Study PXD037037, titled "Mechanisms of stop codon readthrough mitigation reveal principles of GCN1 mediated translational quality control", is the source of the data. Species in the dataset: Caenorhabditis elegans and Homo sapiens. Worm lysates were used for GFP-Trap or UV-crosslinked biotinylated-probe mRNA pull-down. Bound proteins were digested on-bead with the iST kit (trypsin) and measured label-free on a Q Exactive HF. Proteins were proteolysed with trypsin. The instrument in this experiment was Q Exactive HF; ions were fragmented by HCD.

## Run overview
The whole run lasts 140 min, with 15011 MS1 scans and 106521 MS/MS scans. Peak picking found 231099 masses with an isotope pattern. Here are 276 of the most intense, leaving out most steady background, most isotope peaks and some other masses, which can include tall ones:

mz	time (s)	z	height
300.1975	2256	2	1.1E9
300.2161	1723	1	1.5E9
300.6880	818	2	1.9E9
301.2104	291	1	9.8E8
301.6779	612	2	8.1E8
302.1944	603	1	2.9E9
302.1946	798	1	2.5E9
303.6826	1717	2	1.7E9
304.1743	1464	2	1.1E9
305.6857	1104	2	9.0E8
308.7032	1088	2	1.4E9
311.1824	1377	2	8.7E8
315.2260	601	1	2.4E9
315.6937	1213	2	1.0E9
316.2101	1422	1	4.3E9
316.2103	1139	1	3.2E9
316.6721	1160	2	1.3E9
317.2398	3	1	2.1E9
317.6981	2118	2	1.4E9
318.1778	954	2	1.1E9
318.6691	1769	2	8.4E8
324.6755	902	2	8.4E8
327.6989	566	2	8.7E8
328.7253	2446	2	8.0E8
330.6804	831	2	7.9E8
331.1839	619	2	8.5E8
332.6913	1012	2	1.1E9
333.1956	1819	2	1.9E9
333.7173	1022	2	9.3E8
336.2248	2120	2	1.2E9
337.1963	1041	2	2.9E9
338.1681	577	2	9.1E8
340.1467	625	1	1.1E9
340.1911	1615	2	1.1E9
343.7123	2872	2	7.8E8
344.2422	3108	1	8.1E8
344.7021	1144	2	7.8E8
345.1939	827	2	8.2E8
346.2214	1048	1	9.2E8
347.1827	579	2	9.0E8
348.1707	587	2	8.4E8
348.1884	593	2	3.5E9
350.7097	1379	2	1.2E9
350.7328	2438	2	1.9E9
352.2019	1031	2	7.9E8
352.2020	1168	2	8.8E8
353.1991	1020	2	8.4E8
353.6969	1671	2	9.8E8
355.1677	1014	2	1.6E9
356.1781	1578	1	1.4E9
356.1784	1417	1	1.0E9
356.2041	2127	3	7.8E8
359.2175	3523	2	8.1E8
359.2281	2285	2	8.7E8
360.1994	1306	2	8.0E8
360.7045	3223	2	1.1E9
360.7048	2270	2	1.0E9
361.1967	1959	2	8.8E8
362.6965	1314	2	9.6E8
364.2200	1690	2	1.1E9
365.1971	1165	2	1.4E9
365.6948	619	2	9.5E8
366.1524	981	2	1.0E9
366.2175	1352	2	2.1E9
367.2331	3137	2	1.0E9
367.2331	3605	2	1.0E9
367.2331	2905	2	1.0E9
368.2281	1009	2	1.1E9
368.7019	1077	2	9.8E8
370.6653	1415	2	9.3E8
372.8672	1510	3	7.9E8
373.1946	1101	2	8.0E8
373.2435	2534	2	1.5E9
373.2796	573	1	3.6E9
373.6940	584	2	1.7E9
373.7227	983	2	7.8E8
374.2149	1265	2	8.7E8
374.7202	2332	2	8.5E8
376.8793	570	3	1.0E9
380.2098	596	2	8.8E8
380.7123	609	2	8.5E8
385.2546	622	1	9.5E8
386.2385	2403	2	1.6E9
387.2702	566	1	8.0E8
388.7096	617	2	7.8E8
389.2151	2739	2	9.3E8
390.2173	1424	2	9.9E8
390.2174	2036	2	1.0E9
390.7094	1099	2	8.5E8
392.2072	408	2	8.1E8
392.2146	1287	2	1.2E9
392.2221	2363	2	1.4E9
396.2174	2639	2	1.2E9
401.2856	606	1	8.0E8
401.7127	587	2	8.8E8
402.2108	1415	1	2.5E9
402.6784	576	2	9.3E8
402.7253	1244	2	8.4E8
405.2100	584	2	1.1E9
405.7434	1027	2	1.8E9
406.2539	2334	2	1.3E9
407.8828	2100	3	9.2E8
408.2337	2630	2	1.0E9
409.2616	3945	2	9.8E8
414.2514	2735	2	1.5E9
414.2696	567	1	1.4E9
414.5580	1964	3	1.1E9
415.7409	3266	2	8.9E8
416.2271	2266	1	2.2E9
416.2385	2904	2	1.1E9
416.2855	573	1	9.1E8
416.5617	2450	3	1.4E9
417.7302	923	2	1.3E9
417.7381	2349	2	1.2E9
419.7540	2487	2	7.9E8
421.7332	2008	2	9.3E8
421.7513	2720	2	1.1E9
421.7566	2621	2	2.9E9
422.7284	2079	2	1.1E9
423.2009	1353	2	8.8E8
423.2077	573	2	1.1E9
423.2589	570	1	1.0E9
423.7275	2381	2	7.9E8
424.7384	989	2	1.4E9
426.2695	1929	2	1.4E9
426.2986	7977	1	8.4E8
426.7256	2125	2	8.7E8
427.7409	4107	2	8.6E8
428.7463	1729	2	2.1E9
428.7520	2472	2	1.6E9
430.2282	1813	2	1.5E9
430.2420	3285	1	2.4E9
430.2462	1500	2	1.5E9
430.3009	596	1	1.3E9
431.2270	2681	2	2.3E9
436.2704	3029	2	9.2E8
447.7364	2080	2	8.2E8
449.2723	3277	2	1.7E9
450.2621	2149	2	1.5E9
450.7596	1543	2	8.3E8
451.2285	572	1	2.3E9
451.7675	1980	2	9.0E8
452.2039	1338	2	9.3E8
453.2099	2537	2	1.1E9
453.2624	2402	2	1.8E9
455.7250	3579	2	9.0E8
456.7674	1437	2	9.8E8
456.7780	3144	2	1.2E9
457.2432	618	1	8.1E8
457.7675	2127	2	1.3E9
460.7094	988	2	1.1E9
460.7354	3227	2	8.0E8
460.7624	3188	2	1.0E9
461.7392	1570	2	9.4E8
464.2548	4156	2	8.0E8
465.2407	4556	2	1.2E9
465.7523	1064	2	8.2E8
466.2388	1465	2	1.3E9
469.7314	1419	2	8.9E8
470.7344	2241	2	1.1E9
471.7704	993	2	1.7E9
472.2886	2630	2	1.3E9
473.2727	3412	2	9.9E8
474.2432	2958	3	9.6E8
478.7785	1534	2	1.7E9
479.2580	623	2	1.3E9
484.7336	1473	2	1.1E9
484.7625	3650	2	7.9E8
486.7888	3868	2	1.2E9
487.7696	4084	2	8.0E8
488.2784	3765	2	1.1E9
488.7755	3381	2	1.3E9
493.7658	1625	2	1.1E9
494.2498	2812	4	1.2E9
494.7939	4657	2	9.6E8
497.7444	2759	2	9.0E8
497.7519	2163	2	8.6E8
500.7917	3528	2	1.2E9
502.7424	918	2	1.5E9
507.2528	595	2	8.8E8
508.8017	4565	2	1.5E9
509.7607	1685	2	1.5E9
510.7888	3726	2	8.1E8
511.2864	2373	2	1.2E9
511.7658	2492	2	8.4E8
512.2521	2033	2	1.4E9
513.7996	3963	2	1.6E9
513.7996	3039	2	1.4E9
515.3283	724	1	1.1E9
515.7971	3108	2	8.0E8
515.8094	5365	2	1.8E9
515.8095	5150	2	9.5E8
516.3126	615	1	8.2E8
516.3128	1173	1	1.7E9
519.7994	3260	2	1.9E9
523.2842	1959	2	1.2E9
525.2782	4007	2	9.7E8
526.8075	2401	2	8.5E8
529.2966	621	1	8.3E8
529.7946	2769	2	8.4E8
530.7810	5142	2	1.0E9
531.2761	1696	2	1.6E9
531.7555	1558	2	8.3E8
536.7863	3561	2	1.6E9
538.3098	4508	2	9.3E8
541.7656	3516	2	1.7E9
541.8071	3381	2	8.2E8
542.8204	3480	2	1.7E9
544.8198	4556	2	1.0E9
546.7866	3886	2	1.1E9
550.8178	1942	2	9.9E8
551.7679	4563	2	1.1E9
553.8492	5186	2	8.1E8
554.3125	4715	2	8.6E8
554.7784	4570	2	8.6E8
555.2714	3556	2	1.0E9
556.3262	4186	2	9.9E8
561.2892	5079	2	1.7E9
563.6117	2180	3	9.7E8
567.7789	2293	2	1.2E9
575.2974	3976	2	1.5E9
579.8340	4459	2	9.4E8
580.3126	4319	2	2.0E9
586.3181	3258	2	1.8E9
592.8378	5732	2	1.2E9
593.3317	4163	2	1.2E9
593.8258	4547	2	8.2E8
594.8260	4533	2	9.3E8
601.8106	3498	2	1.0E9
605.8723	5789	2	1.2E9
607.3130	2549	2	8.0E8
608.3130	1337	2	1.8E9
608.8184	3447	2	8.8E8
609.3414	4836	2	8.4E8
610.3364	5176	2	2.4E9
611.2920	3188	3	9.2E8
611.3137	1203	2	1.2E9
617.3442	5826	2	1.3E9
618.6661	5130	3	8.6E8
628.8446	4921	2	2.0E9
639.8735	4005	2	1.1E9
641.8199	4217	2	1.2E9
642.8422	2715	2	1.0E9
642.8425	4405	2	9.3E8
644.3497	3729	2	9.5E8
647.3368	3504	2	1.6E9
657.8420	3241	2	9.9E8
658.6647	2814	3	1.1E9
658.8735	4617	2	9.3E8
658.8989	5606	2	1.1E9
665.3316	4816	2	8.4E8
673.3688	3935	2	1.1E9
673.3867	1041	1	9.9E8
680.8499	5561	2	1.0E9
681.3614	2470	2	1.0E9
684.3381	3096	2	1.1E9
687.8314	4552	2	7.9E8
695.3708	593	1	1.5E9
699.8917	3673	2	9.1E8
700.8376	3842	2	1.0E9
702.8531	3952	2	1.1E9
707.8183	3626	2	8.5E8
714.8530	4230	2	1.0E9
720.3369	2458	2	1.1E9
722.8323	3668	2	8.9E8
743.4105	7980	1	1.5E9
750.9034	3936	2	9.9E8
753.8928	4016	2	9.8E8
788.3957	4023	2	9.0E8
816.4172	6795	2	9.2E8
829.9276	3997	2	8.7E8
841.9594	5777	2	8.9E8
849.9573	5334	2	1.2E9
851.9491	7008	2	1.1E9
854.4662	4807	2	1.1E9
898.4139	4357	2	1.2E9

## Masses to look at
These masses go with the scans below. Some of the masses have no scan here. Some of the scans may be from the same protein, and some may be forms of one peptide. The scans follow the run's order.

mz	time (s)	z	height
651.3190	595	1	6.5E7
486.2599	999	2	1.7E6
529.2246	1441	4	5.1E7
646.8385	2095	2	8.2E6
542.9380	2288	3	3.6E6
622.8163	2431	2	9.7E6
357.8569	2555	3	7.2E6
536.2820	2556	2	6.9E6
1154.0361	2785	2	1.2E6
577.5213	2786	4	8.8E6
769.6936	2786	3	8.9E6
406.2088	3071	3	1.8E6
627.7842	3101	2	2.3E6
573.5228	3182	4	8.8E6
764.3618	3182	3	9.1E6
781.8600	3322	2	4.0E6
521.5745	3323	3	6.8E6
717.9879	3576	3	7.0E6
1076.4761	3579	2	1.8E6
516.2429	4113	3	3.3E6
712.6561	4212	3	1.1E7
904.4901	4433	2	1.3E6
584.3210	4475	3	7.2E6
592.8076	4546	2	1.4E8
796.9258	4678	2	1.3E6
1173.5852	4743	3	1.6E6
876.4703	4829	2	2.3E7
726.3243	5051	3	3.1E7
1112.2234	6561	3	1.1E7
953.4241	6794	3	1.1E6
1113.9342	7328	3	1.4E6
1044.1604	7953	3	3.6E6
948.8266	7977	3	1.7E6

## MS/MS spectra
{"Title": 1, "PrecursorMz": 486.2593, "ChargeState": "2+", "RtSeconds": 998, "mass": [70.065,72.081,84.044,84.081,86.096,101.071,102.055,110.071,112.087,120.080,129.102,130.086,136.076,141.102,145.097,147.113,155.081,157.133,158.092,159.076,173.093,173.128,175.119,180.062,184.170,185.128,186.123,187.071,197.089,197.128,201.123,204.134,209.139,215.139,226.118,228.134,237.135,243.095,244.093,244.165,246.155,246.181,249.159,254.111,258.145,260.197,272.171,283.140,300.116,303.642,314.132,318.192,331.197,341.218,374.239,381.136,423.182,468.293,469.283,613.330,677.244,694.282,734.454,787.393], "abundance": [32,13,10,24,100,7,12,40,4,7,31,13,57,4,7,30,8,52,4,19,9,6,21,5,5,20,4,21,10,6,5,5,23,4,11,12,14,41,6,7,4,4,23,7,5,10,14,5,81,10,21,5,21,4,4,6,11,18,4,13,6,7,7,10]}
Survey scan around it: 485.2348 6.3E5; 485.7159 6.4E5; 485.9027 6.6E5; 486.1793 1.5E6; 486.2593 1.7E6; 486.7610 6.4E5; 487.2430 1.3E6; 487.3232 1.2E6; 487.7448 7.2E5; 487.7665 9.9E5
Interpreted peaks: y(1) +K (147.113); y(3) +PS (331.197); y(6) +PGQ (613.330); y(8) +SS (787.393); b(2) +AL (185.128); y(1)-H2O (129.102); y(1)-NH3 (130.086); a(2) (157.133); a(3) (244.165); internal-PGQ (283.140); imm P (70.065); imm Q-NH3 (84.044); imm K-NH3 (84.081); imm L/I (86.096); imm Q (101.071)
Match: ALSSPGQPSK
Assignment confidence: 90%

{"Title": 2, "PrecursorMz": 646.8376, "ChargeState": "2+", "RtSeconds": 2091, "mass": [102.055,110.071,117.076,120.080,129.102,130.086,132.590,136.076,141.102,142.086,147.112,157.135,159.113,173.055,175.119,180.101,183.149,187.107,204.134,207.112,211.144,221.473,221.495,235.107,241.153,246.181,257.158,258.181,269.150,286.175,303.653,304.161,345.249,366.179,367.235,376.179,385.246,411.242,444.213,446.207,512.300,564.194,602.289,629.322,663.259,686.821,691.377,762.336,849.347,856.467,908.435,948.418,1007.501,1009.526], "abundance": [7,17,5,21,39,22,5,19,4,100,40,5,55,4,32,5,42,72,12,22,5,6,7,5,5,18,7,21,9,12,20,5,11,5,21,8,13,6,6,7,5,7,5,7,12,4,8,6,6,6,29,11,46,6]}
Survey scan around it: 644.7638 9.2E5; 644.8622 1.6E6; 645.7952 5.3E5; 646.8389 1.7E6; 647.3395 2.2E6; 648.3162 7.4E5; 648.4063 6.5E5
Interpreted peaks: y(1) +K (147.112); y(2) +V (246.181); y(3) +V (345.249); y(6) +SC[+57.0215]V (691.377); y(8) +GC[+57.0215] (908.435); y(9) +V (1007.501); b(2) +K[+58.0055]V (286.175); b(3) +V (385.246); b(5) +GC[+57.0215] (602.289); b(7) +SC[+57.0215] (849.347); b(8) +V (948.418); y(1)-H2O (129.102); y(1)-NH3 (130.086); y(8)-NH3++ (446.207); b(2)-NH3 (269.150); b(3)-H2O (367.235); a(1) (159.113); a(2) (258.181)
Match: K[+58.0055]VVGC[+57.0215]SC[+57.0215]VVVK
Assignment confidence: 75%

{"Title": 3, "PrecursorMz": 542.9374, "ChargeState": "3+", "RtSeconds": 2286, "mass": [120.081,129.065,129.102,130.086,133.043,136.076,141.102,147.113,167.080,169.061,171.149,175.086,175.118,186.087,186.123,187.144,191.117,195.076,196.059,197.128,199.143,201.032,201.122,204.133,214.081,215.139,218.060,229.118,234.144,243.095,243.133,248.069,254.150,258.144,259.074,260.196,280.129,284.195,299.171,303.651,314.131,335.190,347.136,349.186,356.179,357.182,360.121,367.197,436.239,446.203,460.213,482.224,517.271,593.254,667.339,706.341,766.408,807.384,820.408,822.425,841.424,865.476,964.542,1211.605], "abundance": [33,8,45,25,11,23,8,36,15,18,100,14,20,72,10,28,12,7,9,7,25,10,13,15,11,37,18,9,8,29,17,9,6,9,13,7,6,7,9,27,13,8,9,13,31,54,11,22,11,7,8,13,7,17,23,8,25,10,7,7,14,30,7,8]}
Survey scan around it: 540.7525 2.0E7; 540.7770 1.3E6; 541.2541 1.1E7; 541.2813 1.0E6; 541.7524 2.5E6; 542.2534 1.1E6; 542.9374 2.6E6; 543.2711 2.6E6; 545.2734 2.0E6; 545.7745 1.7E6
Interpreted peaks: y(1) +K (147.113); y(2) +G (204.133); y(3) +Y (367.197); y(4) +D (482.224); y(5) +K[+57.0215] (667.339); y(6) +V (766.408); y(7) +V (865.476); y(8) +V (964.542); y(10) +SC[+57.0215] (1211.605); b(2) +VV (199.143); y(1)-H2O (129.102); y(1)-NH3 (130.086); y(2)-H2O (186.123); y(3)-H2O (349.186); a(2) (171.149); internal-SC[+57.0215]V (347.136); internal-SC[+57.0215]VV (446.203); imm C(cam) (133.043); imm Y (136.076)
Match: VVGC[+57.0215]SC[+57.0215]VVVK[+57.0215]DYGK
Assignment confidence: 75%

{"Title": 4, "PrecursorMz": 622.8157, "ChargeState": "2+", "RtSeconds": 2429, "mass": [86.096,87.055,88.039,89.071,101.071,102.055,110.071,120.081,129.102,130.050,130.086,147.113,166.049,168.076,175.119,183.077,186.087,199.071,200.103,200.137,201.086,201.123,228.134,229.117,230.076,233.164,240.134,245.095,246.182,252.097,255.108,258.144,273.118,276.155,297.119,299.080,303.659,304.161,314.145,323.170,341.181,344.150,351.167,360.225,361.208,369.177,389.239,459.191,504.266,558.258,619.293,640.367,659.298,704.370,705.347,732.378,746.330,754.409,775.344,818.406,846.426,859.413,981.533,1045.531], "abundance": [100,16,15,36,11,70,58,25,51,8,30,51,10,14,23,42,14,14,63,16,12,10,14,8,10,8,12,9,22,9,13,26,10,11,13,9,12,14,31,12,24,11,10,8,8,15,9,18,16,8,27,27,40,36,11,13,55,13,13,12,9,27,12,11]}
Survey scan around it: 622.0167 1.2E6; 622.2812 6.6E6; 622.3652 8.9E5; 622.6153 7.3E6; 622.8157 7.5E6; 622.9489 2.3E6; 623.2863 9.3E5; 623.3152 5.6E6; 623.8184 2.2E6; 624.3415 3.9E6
Interpreted peaks: y(1) +K (147.113); y(2) +V (246.182); y(3) +D (361.208); y(5)++ +M[+15.9949]V (304.161); y(6) +P (704.370); y(7) +N (818.406); y(9) +NL (1045.531); b(2) +AQ (200.103); b(3) +N (314.145); y(1)-H2O (129.102); y(1)-NH3 (130.086); y(6)-CH4SO (640.367); y(7)-CH4SO (754.409); y(9)-CH4SO (981.533); b(2)-NH3 (183.077); b(3)-NH3 (297.119); internal-PM[+15.9949]VD (459.191); internal-PM[+15.9949]VDV (558.258); imm L/I (86.096); imm N (87.055); imm D (88.039); imm Q (101.071)
Match: AQNLNPM[+15.9949]VDVK
Assignment confidence: 99%
Likely also present: KETESEAEDNLDDLEK (3+, m/z 622.28): b(2) (258.144); y(2) (276.155); y(3) (389.239); y(4) (504.266); y(5) (619.293); y(6) (732.378); b(7) (775.344)

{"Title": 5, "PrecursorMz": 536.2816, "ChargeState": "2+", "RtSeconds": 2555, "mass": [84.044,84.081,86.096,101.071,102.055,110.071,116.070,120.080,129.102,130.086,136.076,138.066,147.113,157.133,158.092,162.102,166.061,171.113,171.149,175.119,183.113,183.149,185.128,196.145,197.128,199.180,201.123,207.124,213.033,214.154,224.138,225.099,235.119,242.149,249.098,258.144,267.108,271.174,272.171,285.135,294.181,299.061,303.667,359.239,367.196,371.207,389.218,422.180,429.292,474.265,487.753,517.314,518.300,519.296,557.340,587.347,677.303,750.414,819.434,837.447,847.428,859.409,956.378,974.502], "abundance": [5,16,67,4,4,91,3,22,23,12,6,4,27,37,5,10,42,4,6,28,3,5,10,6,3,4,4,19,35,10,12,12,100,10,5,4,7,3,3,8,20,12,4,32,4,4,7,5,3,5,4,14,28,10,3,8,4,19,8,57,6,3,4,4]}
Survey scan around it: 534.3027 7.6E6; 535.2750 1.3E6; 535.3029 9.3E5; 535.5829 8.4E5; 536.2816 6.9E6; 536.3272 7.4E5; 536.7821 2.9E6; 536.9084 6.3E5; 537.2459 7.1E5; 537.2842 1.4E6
Interpreted peaks: y(1) +R (175.119); y(3) +AI (359.239); y(4) +D (474.265); y(5) +L (587.347); y(5)++ (294.181); y(6) +Y (750.414); y(7) +S (837.447); y(8) +H (974.502); y(8)++ (487.753); b(2) +PH (235.119); y(1)-NH3 (158.092); y(2)-NH3 (271.174); y(6)-NH3++ (367.196); y(7)-H2O (819.434); a(2) (207.124); internal-AI-CO (157.133); internal-AI (185.128); internal-HS (225.099); imm L/I (86.096); imm H (110.071); imm Y (136.076)
Match: PHSYLDAIR
Assignment confidence: 99%

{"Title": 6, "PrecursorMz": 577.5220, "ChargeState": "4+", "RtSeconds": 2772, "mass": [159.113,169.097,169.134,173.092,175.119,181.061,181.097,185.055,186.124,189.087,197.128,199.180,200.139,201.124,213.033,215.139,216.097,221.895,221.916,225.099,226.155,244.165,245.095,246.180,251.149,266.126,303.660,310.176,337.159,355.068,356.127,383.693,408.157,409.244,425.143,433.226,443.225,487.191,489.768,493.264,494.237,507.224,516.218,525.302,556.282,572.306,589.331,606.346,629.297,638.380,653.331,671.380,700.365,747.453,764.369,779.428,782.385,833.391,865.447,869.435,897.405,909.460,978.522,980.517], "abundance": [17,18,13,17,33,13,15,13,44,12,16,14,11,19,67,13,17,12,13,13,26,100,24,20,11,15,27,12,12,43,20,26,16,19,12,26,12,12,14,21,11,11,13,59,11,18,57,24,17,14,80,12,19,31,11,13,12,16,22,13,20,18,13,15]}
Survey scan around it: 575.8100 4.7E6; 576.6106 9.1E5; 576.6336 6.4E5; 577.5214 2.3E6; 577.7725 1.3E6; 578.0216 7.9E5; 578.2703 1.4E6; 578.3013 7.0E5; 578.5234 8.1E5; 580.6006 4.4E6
Interpreted peaks: y(2) +VK (246.180); y(3) +Y (409.244); y(4) +M[+15.9949] (556.282); y(5) +P (653.331); y(6) +E (782.385); y(7) +D (897.405); b(4) (493.264); b(5) +L (606.346); b(6)++ +C[+57.0215] (383.693); b(7) +V (865.447); b(7)++ (433.226); b(8) +L (978.522); b(8)++ (489.768); y(5)-CH4SO (589.331); y(6)-H2O (764.369); internal-QAH (337.159); internal-PM[+15.9949]Y (408.157); internal-PM[+15.9949]YV (507.224)
Match: RQAHLC[+57.0215]VLASNC[+57.0215]DEPM[+15.9949]YVK
Assignment confidence: 99%

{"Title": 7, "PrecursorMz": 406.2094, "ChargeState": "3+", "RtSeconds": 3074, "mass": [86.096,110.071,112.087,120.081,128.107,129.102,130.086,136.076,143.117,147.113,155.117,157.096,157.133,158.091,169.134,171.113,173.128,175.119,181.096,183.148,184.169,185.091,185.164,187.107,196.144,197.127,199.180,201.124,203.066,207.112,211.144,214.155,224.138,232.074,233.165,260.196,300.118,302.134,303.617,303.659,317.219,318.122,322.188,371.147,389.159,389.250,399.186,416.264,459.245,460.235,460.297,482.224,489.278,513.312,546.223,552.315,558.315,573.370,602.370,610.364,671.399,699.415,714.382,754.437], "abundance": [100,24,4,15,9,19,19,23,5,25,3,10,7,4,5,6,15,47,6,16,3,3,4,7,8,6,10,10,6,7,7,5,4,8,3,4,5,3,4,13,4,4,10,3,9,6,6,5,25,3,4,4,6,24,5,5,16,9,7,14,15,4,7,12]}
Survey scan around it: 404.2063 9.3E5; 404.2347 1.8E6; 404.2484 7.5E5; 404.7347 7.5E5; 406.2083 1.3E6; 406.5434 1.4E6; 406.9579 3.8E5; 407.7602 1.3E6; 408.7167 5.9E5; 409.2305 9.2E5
Interpreted peaks: y(1) +R (175.119); y(2) +F (322.188); y(3) +H (459.245); y(4) +V (558.315); y(5) +L (671.399); b(2) +PS (185.091); b(3) +D (300.118); b(4) +V (399.186); b(5) +M[+15.9949] (546.223); y(1)-NH3 (158.091); y(6)-CH4SO (754.437); b(5)-CH4SO (482.224); a(2) (157.096); internal-SD (203.066); internal-SDV (302.134); imm L/I (86.096); imm H (110.071); imm R-NH3 (112.087); imm F (120.081)
Match: PSDVM[+15.9949]LVHFR
Assignment confidence: 99%

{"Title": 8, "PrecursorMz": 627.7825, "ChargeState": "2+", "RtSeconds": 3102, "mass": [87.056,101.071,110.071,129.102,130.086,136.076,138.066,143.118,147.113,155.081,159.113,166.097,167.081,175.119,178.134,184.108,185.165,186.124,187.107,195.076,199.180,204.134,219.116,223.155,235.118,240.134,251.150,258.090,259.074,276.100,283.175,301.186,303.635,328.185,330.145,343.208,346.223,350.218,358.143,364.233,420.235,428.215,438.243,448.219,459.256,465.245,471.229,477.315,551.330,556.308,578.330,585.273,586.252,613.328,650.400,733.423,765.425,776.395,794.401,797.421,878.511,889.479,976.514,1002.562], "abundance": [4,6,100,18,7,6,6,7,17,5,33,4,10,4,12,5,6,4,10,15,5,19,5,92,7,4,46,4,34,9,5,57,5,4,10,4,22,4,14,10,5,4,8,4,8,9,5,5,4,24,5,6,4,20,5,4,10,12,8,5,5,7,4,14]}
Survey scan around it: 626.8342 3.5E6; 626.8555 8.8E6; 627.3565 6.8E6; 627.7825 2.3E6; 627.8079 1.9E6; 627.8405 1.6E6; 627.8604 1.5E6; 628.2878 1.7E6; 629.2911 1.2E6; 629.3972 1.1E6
Interpreted peaks: none made
Match: unidentified
A peptide near this m/z would explain some peaks: HILLYGPPGTGK (2+, m/z 626.86): y(1) (147.113); y(2) (204.134); b(2) (251.150); b(3) (364.233); y(5) (459.256); b(4) (477.315); y(6) (556.308); y(7) (613.328); y(8) (776.395); y(9) (889.479); y(10) (1002.562)

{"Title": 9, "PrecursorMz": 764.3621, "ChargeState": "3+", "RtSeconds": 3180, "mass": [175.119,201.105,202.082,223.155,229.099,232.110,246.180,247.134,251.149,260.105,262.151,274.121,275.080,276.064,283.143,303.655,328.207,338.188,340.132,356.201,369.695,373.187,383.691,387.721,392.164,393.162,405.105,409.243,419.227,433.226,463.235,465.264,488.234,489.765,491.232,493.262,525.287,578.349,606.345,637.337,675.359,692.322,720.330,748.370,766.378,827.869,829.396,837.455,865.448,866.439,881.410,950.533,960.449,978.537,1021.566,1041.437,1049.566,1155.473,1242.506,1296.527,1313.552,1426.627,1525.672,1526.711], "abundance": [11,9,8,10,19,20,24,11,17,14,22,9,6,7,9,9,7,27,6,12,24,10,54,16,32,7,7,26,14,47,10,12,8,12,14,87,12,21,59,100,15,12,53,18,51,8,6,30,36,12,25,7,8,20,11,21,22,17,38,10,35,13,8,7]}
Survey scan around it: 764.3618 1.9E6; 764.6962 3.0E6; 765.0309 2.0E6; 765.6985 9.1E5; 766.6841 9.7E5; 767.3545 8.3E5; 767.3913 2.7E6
Compared with scan 6, this peptide measures about 15.99 Da lighter. Recurring here: scan 6's b(5), b(6)++, b(7), b(7)++, b(8), b(8)++, y(2) and y(3). Moved by the same mass: scan 6's y(5) to 637.337, y(7) to 881.410.
Interpreted peaks: y(2) +VK (246.180); y(3) +Y (409.243); y(5) +PM (637.337); y(7) +DE (881.410); y(8) +C[+57.0215] (1041.437); y(9) +N (1155.473); y(10) +S (1242.506); y(11) +A (1313.552); y(12) +L (1426.627); b(3) +RQA (356.201); b(4) +H (493.262); b(4)++ (247.134); b(5) +L (606.345); b(6) +C[+57.0215] (766.378); b(6)++ (383.691); b(7) +V (865.448); b(7)++ (433.226); b(8) +L (978.537); b(8)++ (489.765); b(9) +A (1049.566); b(9)++ (525.287); b(13) (1525.672); b(14)++ +E (827.869); y(11)-NH3 (1296.527); b(3)-H2O (338.188); b(6)-H2O (748.370); a(3) (328.207); a(4) (465.264); a(5) (578.349); a(7) (837.455); a(8) (950.533); a(9) (1021.566); internal-PM-CO (201.105); internal-SN (202.082); internal-HL-CO (223.155); internal-PM (229.099); internal-C[+57.0215]V-CO (232.110); internal-HL (251.149); internal-C[+57.0215]V (260.105); internal-LC[+57.0215] (274.121); internal-NC[+57.0215] (275.080); internal-C[+57.0215]D (276.064); internal-LC[+57.0215]V (373.187); internal-PMY (392.164); internal-C[+57.0215]DE (405.105); internal-PMYV (491.232)
Match: RQAHLC[+57.0215]VLASNC[+57.0215]DEPMYVK
Assignment confidence: 99%

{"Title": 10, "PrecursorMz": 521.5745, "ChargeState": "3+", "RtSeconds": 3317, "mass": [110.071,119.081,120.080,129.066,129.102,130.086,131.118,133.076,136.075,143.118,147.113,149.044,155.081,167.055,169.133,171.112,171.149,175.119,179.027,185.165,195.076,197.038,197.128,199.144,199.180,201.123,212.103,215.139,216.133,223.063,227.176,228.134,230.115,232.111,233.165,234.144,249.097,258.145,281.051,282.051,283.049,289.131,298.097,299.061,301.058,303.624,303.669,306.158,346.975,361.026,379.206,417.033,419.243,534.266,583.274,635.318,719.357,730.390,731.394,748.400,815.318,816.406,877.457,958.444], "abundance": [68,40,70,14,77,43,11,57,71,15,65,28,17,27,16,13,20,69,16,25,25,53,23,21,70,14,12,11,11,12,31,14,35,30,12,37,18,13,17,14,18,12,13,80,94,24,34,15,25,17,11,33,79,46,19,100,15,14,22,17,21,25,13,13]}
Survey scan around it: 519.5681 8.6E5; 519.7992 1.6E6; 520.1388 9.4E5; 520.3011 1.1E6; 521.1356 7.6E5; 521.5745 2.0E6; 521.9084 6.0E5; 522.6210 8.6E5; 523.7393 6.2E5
Interpreted peaks: y(1) +R (175.119); y(2) +M (306.158); y(3) +L (419.243); y(4) +D (534.266); y(5) +T (635.318); y(6) +L (748.400); y(7) +E (877.457); b(3) +LQH (379.206); b(6) +C[+57.0215]M[+15.9949]E (815.318); y(2)-NH3 (289.131); y(6)-H2O (730.390); imm H (110.071)
Match: LQHC[+57.0215]M[+15.9949]ELTDLMR
Assignment confidence: 99%

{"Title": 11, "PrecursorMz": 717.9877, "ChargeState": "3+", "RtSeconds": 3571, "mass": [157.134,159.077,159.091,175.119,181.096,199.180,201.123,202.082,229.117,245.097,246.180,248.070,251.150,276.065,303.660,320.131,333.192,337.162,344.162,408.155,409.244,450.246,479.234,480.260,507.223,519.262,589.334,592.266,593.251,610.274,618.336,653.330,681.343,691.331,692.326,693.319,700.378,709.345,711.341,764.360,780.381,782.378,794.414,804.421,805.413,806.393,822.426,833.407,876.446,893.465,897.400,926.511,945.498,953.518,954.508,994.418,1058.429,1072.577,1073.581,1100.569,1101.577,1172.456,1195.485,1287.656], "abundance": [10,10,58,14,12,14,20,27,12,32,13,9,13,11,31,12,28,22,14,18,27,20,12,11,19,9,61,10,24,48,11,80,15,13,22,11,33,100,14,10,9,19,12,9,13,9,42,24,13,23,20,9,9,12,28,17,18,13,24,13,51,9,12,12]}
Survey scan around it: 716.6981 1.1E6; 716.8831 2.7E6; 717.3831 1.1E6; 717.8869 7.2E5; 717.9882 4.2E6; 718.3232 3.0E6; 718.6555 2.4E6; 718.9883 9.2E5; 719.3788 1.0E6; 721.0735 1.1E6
Compared with scan 6, this peptide measures about 155.12 Da lighter. Recurring here: that scan's y(2), y(3), y(5), y(6) and y(7).
Interpreted peaks: y(2) +VK (246.180); y(3) +Y (409.244); y(5) +PM[+15.9949] (653.330); y(6) +E (782.378); y(7) +D (897.400); y(9) +N[+0.9840]C[+57.0215] (1172.456); b(3) +QAH (337.162); b(4) +L (450.246); b(5) +C[+57.0215] (610.274); b(6) +V (709.345); b(7) +L (822.426); b(8) +A (893.465); y(5)-CH4SO (589.334); y(6)-H2O (764.360); y(7)-CH4SO (833.407); y(10)-CH4SO (1195.485); b(3)-NH3 (320.131); b(5)-H2O (592.266); b(5)-NH3 (593.251); b(6)-H2O (691.331); b(7)-H2O (804.421); b(8)-NH3 (876.446); b(17)-H2O++ (994.418); internal-AS (159.077); internal-PM[+15.9949] (245.097); internal-N[+0.9840]C[+57.0215]-CO (248.070); internal-HL (251.150); internal-N[+0.9840]C[+57.0215] (276.065); internal-PM[+15.9949]Y (408.155); internal-PM[+15.9949]YV (507.223)
Match: QAHLC[+57.0215]VLASN[+0.9840]C[+57.0215]DEPM[+15.9949]YVK
Assignment confidence: 98%

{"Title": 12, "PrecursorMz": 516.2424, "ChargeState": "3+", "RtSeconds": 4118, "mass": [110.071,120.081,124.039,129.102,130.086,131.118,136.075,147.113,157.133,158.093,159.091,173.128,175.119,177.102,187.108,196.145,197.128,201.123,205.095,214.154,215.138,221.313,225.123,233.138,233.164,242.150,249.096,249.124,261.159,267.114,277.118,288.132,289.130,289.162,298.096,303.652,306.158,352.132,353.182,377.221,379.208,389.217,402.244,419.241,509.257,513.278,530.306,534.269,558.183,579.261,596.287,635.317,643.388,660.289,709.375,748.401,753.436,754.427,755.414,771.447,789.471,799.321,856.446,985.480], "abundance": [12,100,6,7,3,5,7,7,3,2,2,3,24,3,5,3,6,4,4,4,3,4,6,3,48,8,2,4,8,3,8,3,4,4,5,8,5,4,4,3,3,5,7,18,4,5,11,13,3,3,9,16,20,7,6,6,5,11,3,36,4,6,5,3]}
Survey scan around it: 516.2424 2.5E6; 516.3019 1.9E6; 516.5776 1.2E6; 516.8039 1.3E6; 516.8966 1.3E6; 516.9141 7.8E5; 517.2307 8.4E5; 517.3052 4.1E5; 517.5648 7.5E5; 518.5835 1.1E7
Compared with scan 10, this peptide measures about 16.00 Da lighter. The peaks in common include that scan's b(3), y(1), y(2), y(3), y(4), y(5) and y(6). Moved by the same mass: scan 10's b(6) to 799.321.
Interpreted peaks: y(1) +R (175.119); y(2) +M (306.158); y(3) +L (419.241); y(4) +D (534.269); y(5) +T (635.317); y(6) +L (748.401); b(2) +LQ (242.150); b(3) +H (379.208); b(6) +C[+57.0215]ME (799.321); y(1)-NH3 (158.093); y(2)-NH3 (289.130); b(2)-NH3 (225.123); a(2) (214.154); internal-HC[+57.0215]ME (558.183); imm H (110.071)
Match: LQHC[+57.0215]MELTDLMR
Assignment confidence: 99%

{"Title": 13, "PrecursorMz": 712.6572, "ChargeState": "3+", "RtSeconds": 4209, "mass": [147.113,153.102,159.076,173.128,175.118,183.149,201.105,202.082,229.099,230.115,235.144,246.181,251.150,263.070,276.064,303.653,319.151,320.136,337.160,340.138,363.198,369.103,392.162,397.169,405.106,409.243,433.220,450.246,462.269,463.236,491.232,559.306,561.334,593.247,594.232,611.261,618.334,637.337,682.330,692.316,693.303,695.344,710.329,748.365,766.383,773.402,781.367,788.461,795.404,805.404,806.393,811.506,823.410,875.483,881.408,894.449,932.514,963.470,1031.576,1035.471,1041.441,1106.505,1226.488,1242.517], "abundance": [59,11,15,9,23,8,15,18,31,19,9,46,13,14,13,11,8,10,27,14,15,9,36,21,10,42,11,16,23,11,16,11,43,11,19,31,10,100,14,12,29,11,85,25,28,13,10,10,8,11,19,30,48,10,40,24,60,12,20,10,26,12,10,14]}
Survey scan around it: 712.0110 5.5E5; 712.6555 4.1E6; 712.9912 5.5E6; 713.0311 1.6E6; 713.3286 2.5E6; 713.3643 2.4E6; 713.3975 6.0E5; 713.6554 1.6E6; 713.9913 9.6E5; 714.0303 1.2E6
Interpreted peaks: none made
Match: none found

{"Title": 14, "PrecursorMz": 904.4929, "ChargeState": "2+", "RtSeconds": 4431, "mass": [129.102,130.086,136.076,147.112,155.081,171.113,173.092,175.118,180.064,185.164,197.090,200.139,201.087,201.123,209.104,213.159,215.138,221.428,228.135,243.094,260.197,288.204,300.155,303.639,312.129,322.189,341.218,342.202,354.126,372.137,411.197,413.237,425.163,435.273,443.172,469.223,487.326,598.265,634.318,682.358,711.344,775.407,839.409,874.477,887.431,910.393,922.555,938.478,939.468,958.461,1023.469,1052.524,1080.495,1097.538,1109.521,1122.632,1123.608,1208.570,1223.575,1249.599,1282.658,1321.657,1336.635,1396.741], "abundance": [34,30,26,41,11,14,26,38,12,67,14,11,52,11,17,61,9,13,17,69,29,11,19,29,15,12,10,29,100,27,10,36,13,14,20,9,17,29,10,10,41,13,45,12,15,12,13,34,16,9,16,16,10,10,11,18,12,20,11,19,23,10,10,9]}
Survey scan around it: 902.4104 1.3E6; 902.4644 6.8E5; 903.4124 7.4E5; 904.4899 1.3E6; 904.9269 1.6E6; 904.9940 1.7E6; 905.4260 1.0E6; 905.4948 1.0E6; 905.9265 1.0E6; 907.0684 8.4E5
Interpreted peaks: y(1) +K (147.112); y(2) +I (260.197); y(4) +NL (487.326); y(7) +H[+57.0215]QI (922.555); y(9) +AE (1122.632); y(10) +C[+57.0215] (1282.658); b(2) +LV (213.159); b(3) +E (342.202); b(4) +A (413.237); b(9) (1080.495); b(10) +Q (1208.570); b(11) +I (1321.657); y(1)-H2O (129.102); y(1)-NH3 (130.086); a(2) (185.164); a(9) (1052.524); internal-VEA (300.155); internal-INL (341.218)
Match: LVEALC[+57.0215]AEH[+57.0215]QINLIK
Assignment confidence: 75%

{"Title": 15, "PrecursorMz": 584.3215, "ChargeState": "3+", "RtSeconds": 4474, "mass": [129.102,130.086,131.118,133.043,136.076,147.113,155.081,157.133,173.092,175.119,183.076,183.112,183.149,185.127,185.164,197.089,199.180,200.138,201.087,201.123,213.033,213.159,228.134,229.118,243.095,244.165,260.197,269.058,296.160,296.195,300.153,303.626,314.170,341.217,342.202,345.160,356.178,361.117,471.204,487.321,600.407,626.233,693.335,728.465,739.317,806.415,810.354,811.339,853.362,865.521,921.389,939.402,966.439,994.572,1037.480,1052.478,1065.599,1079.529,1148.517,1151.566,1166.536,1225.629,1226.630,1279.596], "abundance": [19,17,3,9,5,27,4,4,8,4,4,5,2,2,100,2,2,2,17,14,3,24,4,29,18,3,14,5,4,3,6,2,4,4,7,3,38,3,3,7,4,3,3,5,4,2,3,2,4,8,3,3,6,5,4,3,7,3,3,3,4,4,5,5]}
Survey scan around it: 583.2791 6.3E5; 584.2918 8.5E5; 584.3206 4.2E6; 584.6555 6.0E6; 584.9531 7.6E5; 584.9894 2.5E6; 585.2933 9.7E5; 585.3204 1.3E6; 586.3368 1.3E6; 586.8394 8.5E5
Interpreted peaks: y(1) +K (147.113); y(2) +I (260.197); y(4) +NL (487.321); y(4)++ (244.165); y(5) +I (600.407); y(6) +Q (728.465); y(7) +H (865.521); y(8) +E (994.572); y(9) +A (1065.599); y(10) +C[+57.0215] (1225.629); b(2) +LV (213.159); b(3) +E (342.202); y(1)-H2O (129.102); y(1)-NH3 (130.086); a(2) (185.164); internal-AL-CO (157.133); internal-EA-CO (173.092); internal-EA-H2O (183.076); internal-AL (185.127); internal-IN-CO (200.138); internal-EA (201.087); internal-VE-CO (201.123); internal-IN (228.134); internal-VE (229.118); internal-EAL-H2O (296.160); internal-VEA (300.153); internal-EAL (314.170); internal-INL (341.217); internal-ALC[+57.0215] (345.160); internal-C[+57.0215]AE (361.117); imm C(cam) (133.043); y(10) isotope (1226.630)
Match: LVEALC[+57.0215]AEHQINLIK
Assignment confidence: 99%

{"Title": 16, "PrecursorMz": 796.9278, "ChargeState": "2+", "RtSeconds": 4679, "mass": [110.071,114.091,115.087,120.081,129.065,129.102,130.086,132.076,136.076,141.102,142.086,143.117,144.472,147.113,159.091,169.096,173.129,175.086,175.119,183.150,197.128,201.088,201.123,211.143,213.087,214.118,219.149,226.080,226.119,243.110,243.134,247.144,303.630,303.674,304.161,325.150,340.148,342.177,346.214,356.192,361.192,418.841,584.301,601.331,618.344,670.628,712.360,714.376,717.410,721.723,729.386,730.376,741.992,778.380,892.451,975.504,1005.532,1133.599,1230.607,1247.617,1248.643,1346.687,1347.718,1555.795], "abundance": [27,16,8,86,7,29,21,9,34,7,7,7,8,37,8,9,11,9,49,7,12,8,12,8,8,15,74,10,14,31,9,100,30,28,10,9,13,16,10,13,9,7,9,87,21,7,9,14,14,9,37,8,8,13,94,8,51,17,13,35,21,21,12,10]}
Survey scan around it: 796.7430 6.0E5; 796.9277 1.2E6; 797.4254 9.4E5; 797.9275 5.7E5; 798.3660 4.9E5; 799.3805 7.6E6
Interpreted peaks: y(1) +R (175.119); y(2) +E (304.161); y(5) +PSL (601.331); y(6) +Q (729.386); y(7) +Y (892.451); y(8) +L (1005.532); y(9) +Q (1133.599); y(10) +N (1247.617); y(11) +V (1346.687); b(2) +VF (247.144); b(3) +V (346.214); y(5)-NH3 (584.301); y(6)-NH3 (712.360); y(6)-H2O++ (356.192); y(10)-NH3 (1230.607); b(8)-NH3 (975.504); a(2) (219.149); internal-SL-CO (173.129); internal-SL (201.123); internal-VN (214.118); internal-QP (226.119); internal-NQ (243.110); internal-LE (243.134); internal-VNQ (342.177); imm F (120.081); imm Y (136.076)
Match: VFVNQLYQPSLER
Assignment confidence: 99%

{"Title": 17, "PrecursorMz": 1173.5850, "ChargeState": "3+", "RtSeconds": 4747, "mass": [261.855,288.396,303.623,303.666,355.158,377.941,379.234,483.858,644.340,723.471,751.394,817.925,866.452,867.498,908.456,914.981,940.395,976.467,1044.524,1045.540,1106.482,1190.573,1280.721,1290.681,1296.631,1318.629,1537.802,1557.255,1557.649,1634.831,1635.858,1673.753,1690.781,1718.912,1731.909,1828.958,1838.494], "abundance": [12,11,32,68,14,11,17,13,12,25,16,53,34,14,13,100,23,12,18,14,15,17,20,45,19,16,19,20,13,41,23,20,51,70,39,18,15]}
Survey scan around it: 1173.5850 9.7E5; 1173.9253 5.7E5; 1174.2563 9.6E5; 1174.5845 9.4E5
Interpreted peaks: y(7) (723.471); y(13) (1280.721); y(15) +PC[+57.0215] (1537.802); y(16) +P (1634.831); y(16)++ (817.925); y(17) +P (1731.909); y(17)++ (866.452); y(18) +P (1828.958); y(18)++ (914.981); b(7) (751.394); b(17) (1690.781); b(3)-H2O (355.158); b(14)-H2O (1318.629); b(17)-NH3 (1673.753); internal-PPLA (379.234)
Match: EDKPPLAPSGGTEGPEQPPPPC[+57.0215]PSQTGSPPVGLIK
Assignment confidence: 60%

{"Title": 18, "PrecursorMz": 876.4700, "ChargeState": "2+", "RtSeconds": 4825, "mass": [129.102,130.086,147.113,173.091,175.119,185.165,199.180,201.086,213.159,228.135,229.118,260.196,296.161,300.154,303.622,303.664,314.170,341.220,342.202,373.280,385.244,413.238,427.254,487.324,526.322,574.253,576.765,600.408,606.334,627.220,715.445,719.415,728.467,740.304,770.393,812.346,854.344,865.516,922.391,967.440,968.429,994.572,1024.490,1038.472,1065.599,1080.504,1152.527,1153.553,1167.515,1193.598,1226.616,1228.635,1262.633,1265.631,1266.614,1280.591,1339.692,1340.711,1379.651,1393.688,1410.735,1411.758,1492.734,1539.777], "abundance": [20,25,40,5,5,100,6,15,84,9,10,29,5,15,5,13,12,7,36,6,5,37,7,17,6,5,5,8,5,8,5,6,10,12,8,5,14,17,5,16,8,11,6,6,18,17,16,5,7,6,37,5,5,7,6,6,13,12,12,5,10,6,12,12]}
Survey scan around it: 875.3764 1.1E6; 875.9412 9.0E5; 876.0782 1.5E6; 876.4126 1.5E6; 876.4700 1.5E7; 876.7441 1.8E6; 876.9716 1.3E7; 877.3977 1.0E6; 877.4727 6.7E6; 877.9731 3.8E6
Interpreted peaks: none made
Match: not identified

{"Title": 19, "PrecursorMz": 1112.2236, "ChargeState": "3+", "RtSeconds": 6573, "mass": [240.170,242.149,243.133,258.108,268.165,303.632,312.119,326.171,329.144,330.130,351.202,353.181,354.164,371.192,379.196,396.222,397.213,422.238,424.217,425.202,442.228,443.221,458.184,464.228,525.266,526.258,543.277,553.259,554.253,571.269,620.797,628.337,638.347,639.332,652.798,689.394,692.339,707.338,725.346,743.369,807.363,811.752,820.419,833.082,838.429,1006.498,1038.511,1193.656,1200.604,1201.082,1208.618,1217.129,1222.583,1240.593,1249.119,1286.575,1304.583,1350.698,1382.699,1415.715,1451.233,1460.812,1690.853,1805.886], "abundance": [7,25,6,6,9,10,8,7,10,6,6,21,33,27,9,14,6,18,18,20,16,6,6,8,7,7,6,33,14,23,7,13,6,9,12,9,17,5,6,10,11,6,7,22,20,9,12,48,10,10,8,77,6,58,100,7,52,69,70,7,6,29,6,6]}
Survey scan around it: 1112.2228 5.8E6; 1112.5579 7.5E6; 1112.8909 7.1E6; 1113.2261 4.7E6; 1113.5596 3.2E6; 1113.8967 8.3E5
Interpreted peaks: y(4) (464.228); y(6) +VE (692.339); y(7) +D (807.363); y(11) (1304.583); y(11)++ (652.798); y(18)++ (1038.511); y(21)++ +PVQ (1200.604); y(22)++ +P (1249.119); y(25)++ +PGL (1382.699); b(2) +QL (242.149); b(3) +E (371.192); b(4) +A (442.228); b(5) +E (571.269); b(7) +PG (725.346); b(8) +L (838.429); y(6)-CH4SO (628.337); y(7)-CH4SO (743.369); y(11)-CH4SO (1240.593); y(11)-H2O (1286.575); y(11)-CH4SO++ (620.797); y(22)-CH4SO++ (1217.129); y(25)-CH4SO++ (1350.698); b(3)-H2O (353.181); b(3)-NH3 (354.164); b(4)-H2O (424.217); b(4)-NH3 (425.202); b(5)-H2O (553.259); b(7)-H2O (707.338); b(8)-H2O (820.419); a(5) (543.277); internal-LE (243.133); internal-PGL (268.165); internal-EAE-H2O (312.119); internal-EAE (330.130); internal-PPVQ (422.238)
Match: QLEAEPGLPPVQPVFITVDPERDDVEAM[+15.9949]AR
Assignment confidence: 90%

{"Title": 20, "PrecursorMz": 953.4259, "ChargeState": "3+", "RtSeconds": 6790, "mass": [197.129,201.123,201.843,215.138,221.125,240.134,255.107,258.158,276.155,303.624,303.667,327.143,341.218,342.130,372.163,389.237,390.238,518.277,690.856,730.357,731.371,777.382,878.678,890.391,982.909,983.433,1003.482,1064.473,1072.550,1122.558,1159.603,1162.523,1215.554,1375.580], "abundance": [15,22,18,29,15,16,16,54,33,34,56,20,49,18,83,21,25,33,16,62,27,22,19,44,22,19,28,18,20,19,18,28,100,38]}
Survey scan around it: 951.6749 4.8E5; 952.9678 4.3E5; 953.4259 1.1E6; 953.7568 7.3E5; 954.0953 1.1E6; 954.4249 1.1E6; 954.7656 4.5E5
Interpreted peaks: y(2) +EK (276.155); y(3) +L (389.237); y(4) +E (518.277); y(6) +PD (730.357); y(7) +C[+57.0215] (890.391); y(8) +I (1003.482); y(10) +PD (1215.554); y(11) +C[+57.0215] (1375.580); y(17)++ (1064.473); b(3) +GQW (372.163); internal-PDE (342.130)
Match: GQWVLM[+15.9949]YFGFTHC[+57.0215]PDIC[+57.0215]PDELEK
Assignment confidence: 90%

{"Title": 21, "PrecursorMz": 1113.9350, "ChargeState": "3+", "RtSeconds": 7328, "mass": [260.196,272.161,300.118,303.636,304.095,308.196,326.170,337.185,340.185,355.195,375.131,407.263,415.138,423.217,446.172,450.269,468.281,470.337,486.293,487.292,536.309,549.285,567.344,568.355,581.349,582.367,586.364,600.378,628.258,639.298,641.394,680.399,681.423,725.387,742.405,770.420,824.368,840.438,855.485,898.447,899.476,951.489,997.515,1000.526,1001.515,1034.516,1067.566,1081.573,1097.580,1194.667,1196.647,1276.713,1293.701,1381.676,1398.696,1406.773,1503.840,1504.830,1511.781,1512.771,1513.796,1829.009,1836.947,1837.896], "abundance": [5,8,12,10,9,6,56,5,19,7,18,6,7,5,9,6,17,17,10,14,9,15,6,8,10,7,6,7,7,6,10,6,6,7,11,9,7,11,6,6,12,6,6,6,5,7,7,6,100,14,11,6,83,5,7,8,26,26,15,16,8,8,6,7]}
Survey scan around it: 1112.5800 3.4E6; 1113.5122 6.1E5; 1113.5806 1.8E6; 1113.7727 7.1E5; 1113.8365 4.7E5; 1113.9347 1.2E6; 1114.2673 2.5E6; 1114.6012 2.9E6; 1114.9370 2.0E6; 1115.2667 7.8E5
Interpreted peaks: y(2) +LK (260.196); y(4) +PL (470.337); y(6) +GN (641.394); y(8) +EE (899.476); y(9) +T (1000.526); y(10) +P (1097.580); y(10)++ (549.285); y(11) +V (1196.647); y(12) +P (1293.701); y(13) +L (1406.773); y(14) +P (1503.840); y(17) +PLD (1829.009); b(8) (898.447); b(9) +V (997.515); b(12) +K[+57.0215]SE (1398.696); b(13) +L (1511.781); b(16) +PLD (1836.947); y(5)-NH3 (567.344); y(23)-H2O++ (1276.713); b(3)-H2O (300.118); b(6)-H2O (639.298); b(12)-NH3 (1381.676); internal-PLP (308.196); internal-PLD (326.170); internal-PEL (340.185); internal-PLPV (407.263); internal-PLDPL (536.309); internal-PTEEGN (628.258); internal-PELIQV (680.399)
Match: STEPELIQVK[+57.0215]SELPLDPLPVPTEEGNPLLK
Assignment confidence: 35%

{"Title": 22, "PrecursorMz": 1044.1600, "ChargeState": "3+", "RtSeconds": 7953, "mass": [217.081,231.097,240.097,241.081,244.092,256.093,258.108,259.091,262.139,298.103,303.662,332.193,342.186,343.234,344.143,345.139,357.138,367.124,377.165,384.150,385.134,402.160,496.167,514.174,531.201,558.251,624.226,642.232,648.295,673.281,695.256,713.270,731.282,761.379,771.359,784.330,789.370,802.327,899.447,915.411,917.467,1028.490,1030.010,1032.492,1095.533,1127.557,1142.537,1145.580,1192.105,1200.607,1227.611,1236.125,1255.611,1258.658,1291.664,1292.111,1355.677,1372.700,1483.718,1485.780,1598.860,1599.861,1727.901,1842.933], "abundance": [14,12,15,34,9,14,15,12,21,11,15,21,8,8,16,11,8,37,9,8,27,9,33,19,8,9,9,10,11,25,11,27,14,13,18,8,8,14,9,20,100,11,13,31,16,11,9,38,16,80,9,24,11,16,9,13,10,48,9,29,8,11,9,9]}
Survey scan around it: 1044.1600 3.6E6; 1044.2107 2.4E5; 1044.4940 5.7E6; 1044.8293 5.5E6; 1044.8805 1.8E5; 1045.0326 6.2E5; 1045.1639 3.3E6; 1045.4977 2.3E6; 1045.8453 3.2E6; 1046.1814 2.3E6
Interpreted peaks: y(2) +DK (262.139); y(3) +D (377.165); y(5) +RD (648.295); y(6) +L (761.379); y(8) +GV (917.467); y(9) +D (1032.492); y(10) +I (1145.580); y(11) +I (1258.658); y(12) +N (1372.700); y(13) +I (1485.780); y(14) +L (1598.860); y(15) +E (1727.901); y(16) +D (1842.933); y(18)++ +SE (1030.010); y(19)++ +M (1095.533); y(21)++ +PL (1200.607); y(22)++ +A (1236.125); b(2) +EE (259.091); b(7) (731.282); y(8)-H2O (899.447); y(10)-H2O (1127.557); y(12)-NH3 (1355.677); y(21)-NH3++ (1192.105); y(22)-NH3++ (1227.611); b(2)-H2O (241.081); b(3)-H2O (298.103); b(4)-H2O (385.134); b(5)-H2O (514.174); b(6)-H2O (642.232); b(7)-H2O (713.270); a(2) (231.097); internal-SE (217.081); internal-EQ-H2O (240.097); internal-EQ (258.108); internal-PLM (342.186); internal-SEQ (345.139); internal-GSEQ (402.160); internal-PLMSED (673.281); y(14) isotope (1599.861)
Match: EEGSEQAPLMSEDELINIIDGVLRDDDK
Assignment confidence: 99%

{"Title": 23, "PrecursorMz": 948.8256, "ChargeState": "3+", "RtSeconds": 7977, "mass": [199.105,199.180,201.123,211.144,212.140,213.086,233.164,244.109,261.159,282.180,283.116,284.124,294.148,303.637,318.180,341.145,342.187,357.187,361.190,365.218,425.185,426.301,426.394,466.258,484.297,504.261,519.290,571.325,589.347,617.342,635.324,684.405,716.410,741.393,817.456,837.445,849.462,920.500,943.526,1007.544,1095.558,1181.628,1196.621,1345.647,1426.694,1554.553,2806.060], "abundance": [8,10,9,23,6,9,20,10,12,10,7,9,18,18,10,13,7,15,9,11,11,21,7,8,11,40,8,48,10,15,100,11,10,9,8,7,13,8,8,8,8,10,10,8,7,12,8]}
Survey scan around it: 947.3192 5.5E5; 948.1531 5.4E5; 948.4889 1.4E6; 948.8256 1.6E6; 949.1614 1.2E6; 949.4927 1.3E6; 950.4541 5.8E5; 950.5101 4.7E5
Interpreted peaks: y(2) +M[+15.9949]K (294.148); y(3) +M (425.185); y(5) +PL (635.324); y(7) +TL (849.462); y(8) +A (920.500); y(9) +S (1007.544); y(14) (1426.694); b(2) +FL (261.159); b(4) +WG (504.261); b(5) +I (617.342); b(6) +V (716.410); b(7) +T (817.456); y(3)-CH4SO (361.190); y(5)-CH4SO (571.325); y(9)-CH4SO (943.526); a(2) (233.164); a(5) (589.347); internal-TP (199.105); internal-VT (201.123); internal-PL (211.144); internal-WG (244.109); internal-PLA (282.180); internal-PLM (342.187)
Match: FLWGIVTPLATAFGTSSSSATLPLMM[+15.9949]K selected as M+1
Assignment confidence: 85%

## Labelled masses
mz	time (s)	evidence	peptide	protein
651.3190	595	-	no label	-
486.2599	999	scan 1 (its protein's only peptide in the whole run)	ALSSPGQPSK	SMAD5 (rests on one peptide)
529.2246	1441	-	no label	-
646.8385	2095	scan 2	K[+58.0055]VVGC[+57.0215]SC[+57.0215]VVVK (uncertain)	RPS12, if the peptide is right
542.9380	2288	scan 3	VVGC[+57.0215]SC[+57.0215]VVVK[+57.0215]DYGK (uncertain)	RPS12, if the peptide is right
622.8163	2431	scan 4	AQNLNPM[+15.9949]VDVK	SAE1
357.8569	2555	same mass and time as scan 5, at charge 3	PHSYLDAIR	MKRN2
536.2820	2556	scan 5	PHSYLDAIR	MKRN2
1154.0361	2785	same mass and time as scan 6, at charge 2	RQAHLC[+57.0215]VLASNC[+57.0215]DEPM[+15.9949]YVK	RPS12
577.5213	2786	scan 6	RQAHLC[+57.0215]VLASNC[+57.0215]DEPM[+15.9949]YVK	RPS12
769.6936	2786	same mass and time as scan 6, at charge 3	RQAHLC[+57.0215]VLASNC[+57.0215]DEPM[+15.9949]YVK	RPS12
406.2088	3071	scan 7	PSDVM[+15.9949]LVHFR	ATXN2L
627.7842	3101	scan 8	no label	-
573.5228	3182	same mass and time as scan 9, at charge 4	RQAHLC[+57.0215]VLASNC[+57.0215]DEPMYVK	RPS12
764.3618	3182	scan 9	RQAHLC[+57.0215]VLASNC[+57.0215]DEPMYVK	RPS12
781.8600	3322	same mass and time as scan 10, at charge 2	LQHC[+57.0215]M[+15.9949]ELTDLMR	RMND1
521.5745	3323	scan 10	LQHC[+57.0215]M[+15.9949]ELTDLMR	RMND1
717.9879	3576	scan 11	QAHLC[+57.0215]VLASN[+0.9840]C[+57.0215]DEPM[+15.9949]YVK	RPS12
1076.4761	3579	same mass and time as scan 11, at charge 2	QAHLC[+57.0215]VLASN[+0.9840]C[+57.0215]DEPM[+15.9949]YVK	RPS12
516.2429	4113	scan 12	LQHC[+57.0215]MELTDLMR	RMND1
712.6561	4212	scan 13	no label	-
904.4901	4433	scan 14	LVEALC[+57.0215]AEH[+57.0215]QINLIK (uncertain)	RPS12, if the peptide is right
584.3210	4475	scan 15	LVEALC[+57.0215]AEHQINLIK	RPS12
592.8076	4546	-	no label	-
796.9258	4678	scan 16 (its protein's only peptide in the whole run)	VFVNQLYQPSLER	PTGER4 (rests on one peptide)
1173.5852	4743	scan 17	EDKPPLAPSGGTEGPEQPPPPC[+57.0215]PSQTGSPPVGLIK (uncertain)	ATXN2L, if the peptide is right
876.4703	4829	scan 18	no label	-
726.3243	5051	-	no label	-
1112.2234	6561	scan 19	QLEAEPGLPPVQPVFITVDPERDDVEAM[+15.9949]AR	SCO2
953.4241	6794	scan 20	GQWVLM[+15.9949]YFGFTHC[+57.0215]PDIC[+57.0215]PDELEK	SCO2
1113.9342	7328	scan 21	STEPELIQVK[+57.0215]SELPLDPLPVPTEEGNPLLK (only a guess)	SLC1A5, if the peptide is right
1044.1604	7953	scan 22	EEGSEQAPLMSEDELINIIDGVLRDDDK	MCFD2
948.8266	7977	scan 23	FLWGIVTPLATAFGTSSSSATLPLMM[+15.9949]K selected as M+1	SLC1A5

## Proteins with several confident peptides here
- Scans 6, 9, 11 and 15: 3 peptides of Small ribosomal subunit protein eS12 (RPS12, P25398, Homo sapiens). These scans cover residues 45-78 of its 132 residues. Scans 2, 3 and 14 may belong here too.
- Scans 19 and 20: 2 peptides of Protein SCO2 homolog, mitochondrial (SCO2, O43819, Homo sapiens). These scans cover residues 121-143 and 150-179 of its 266 residues.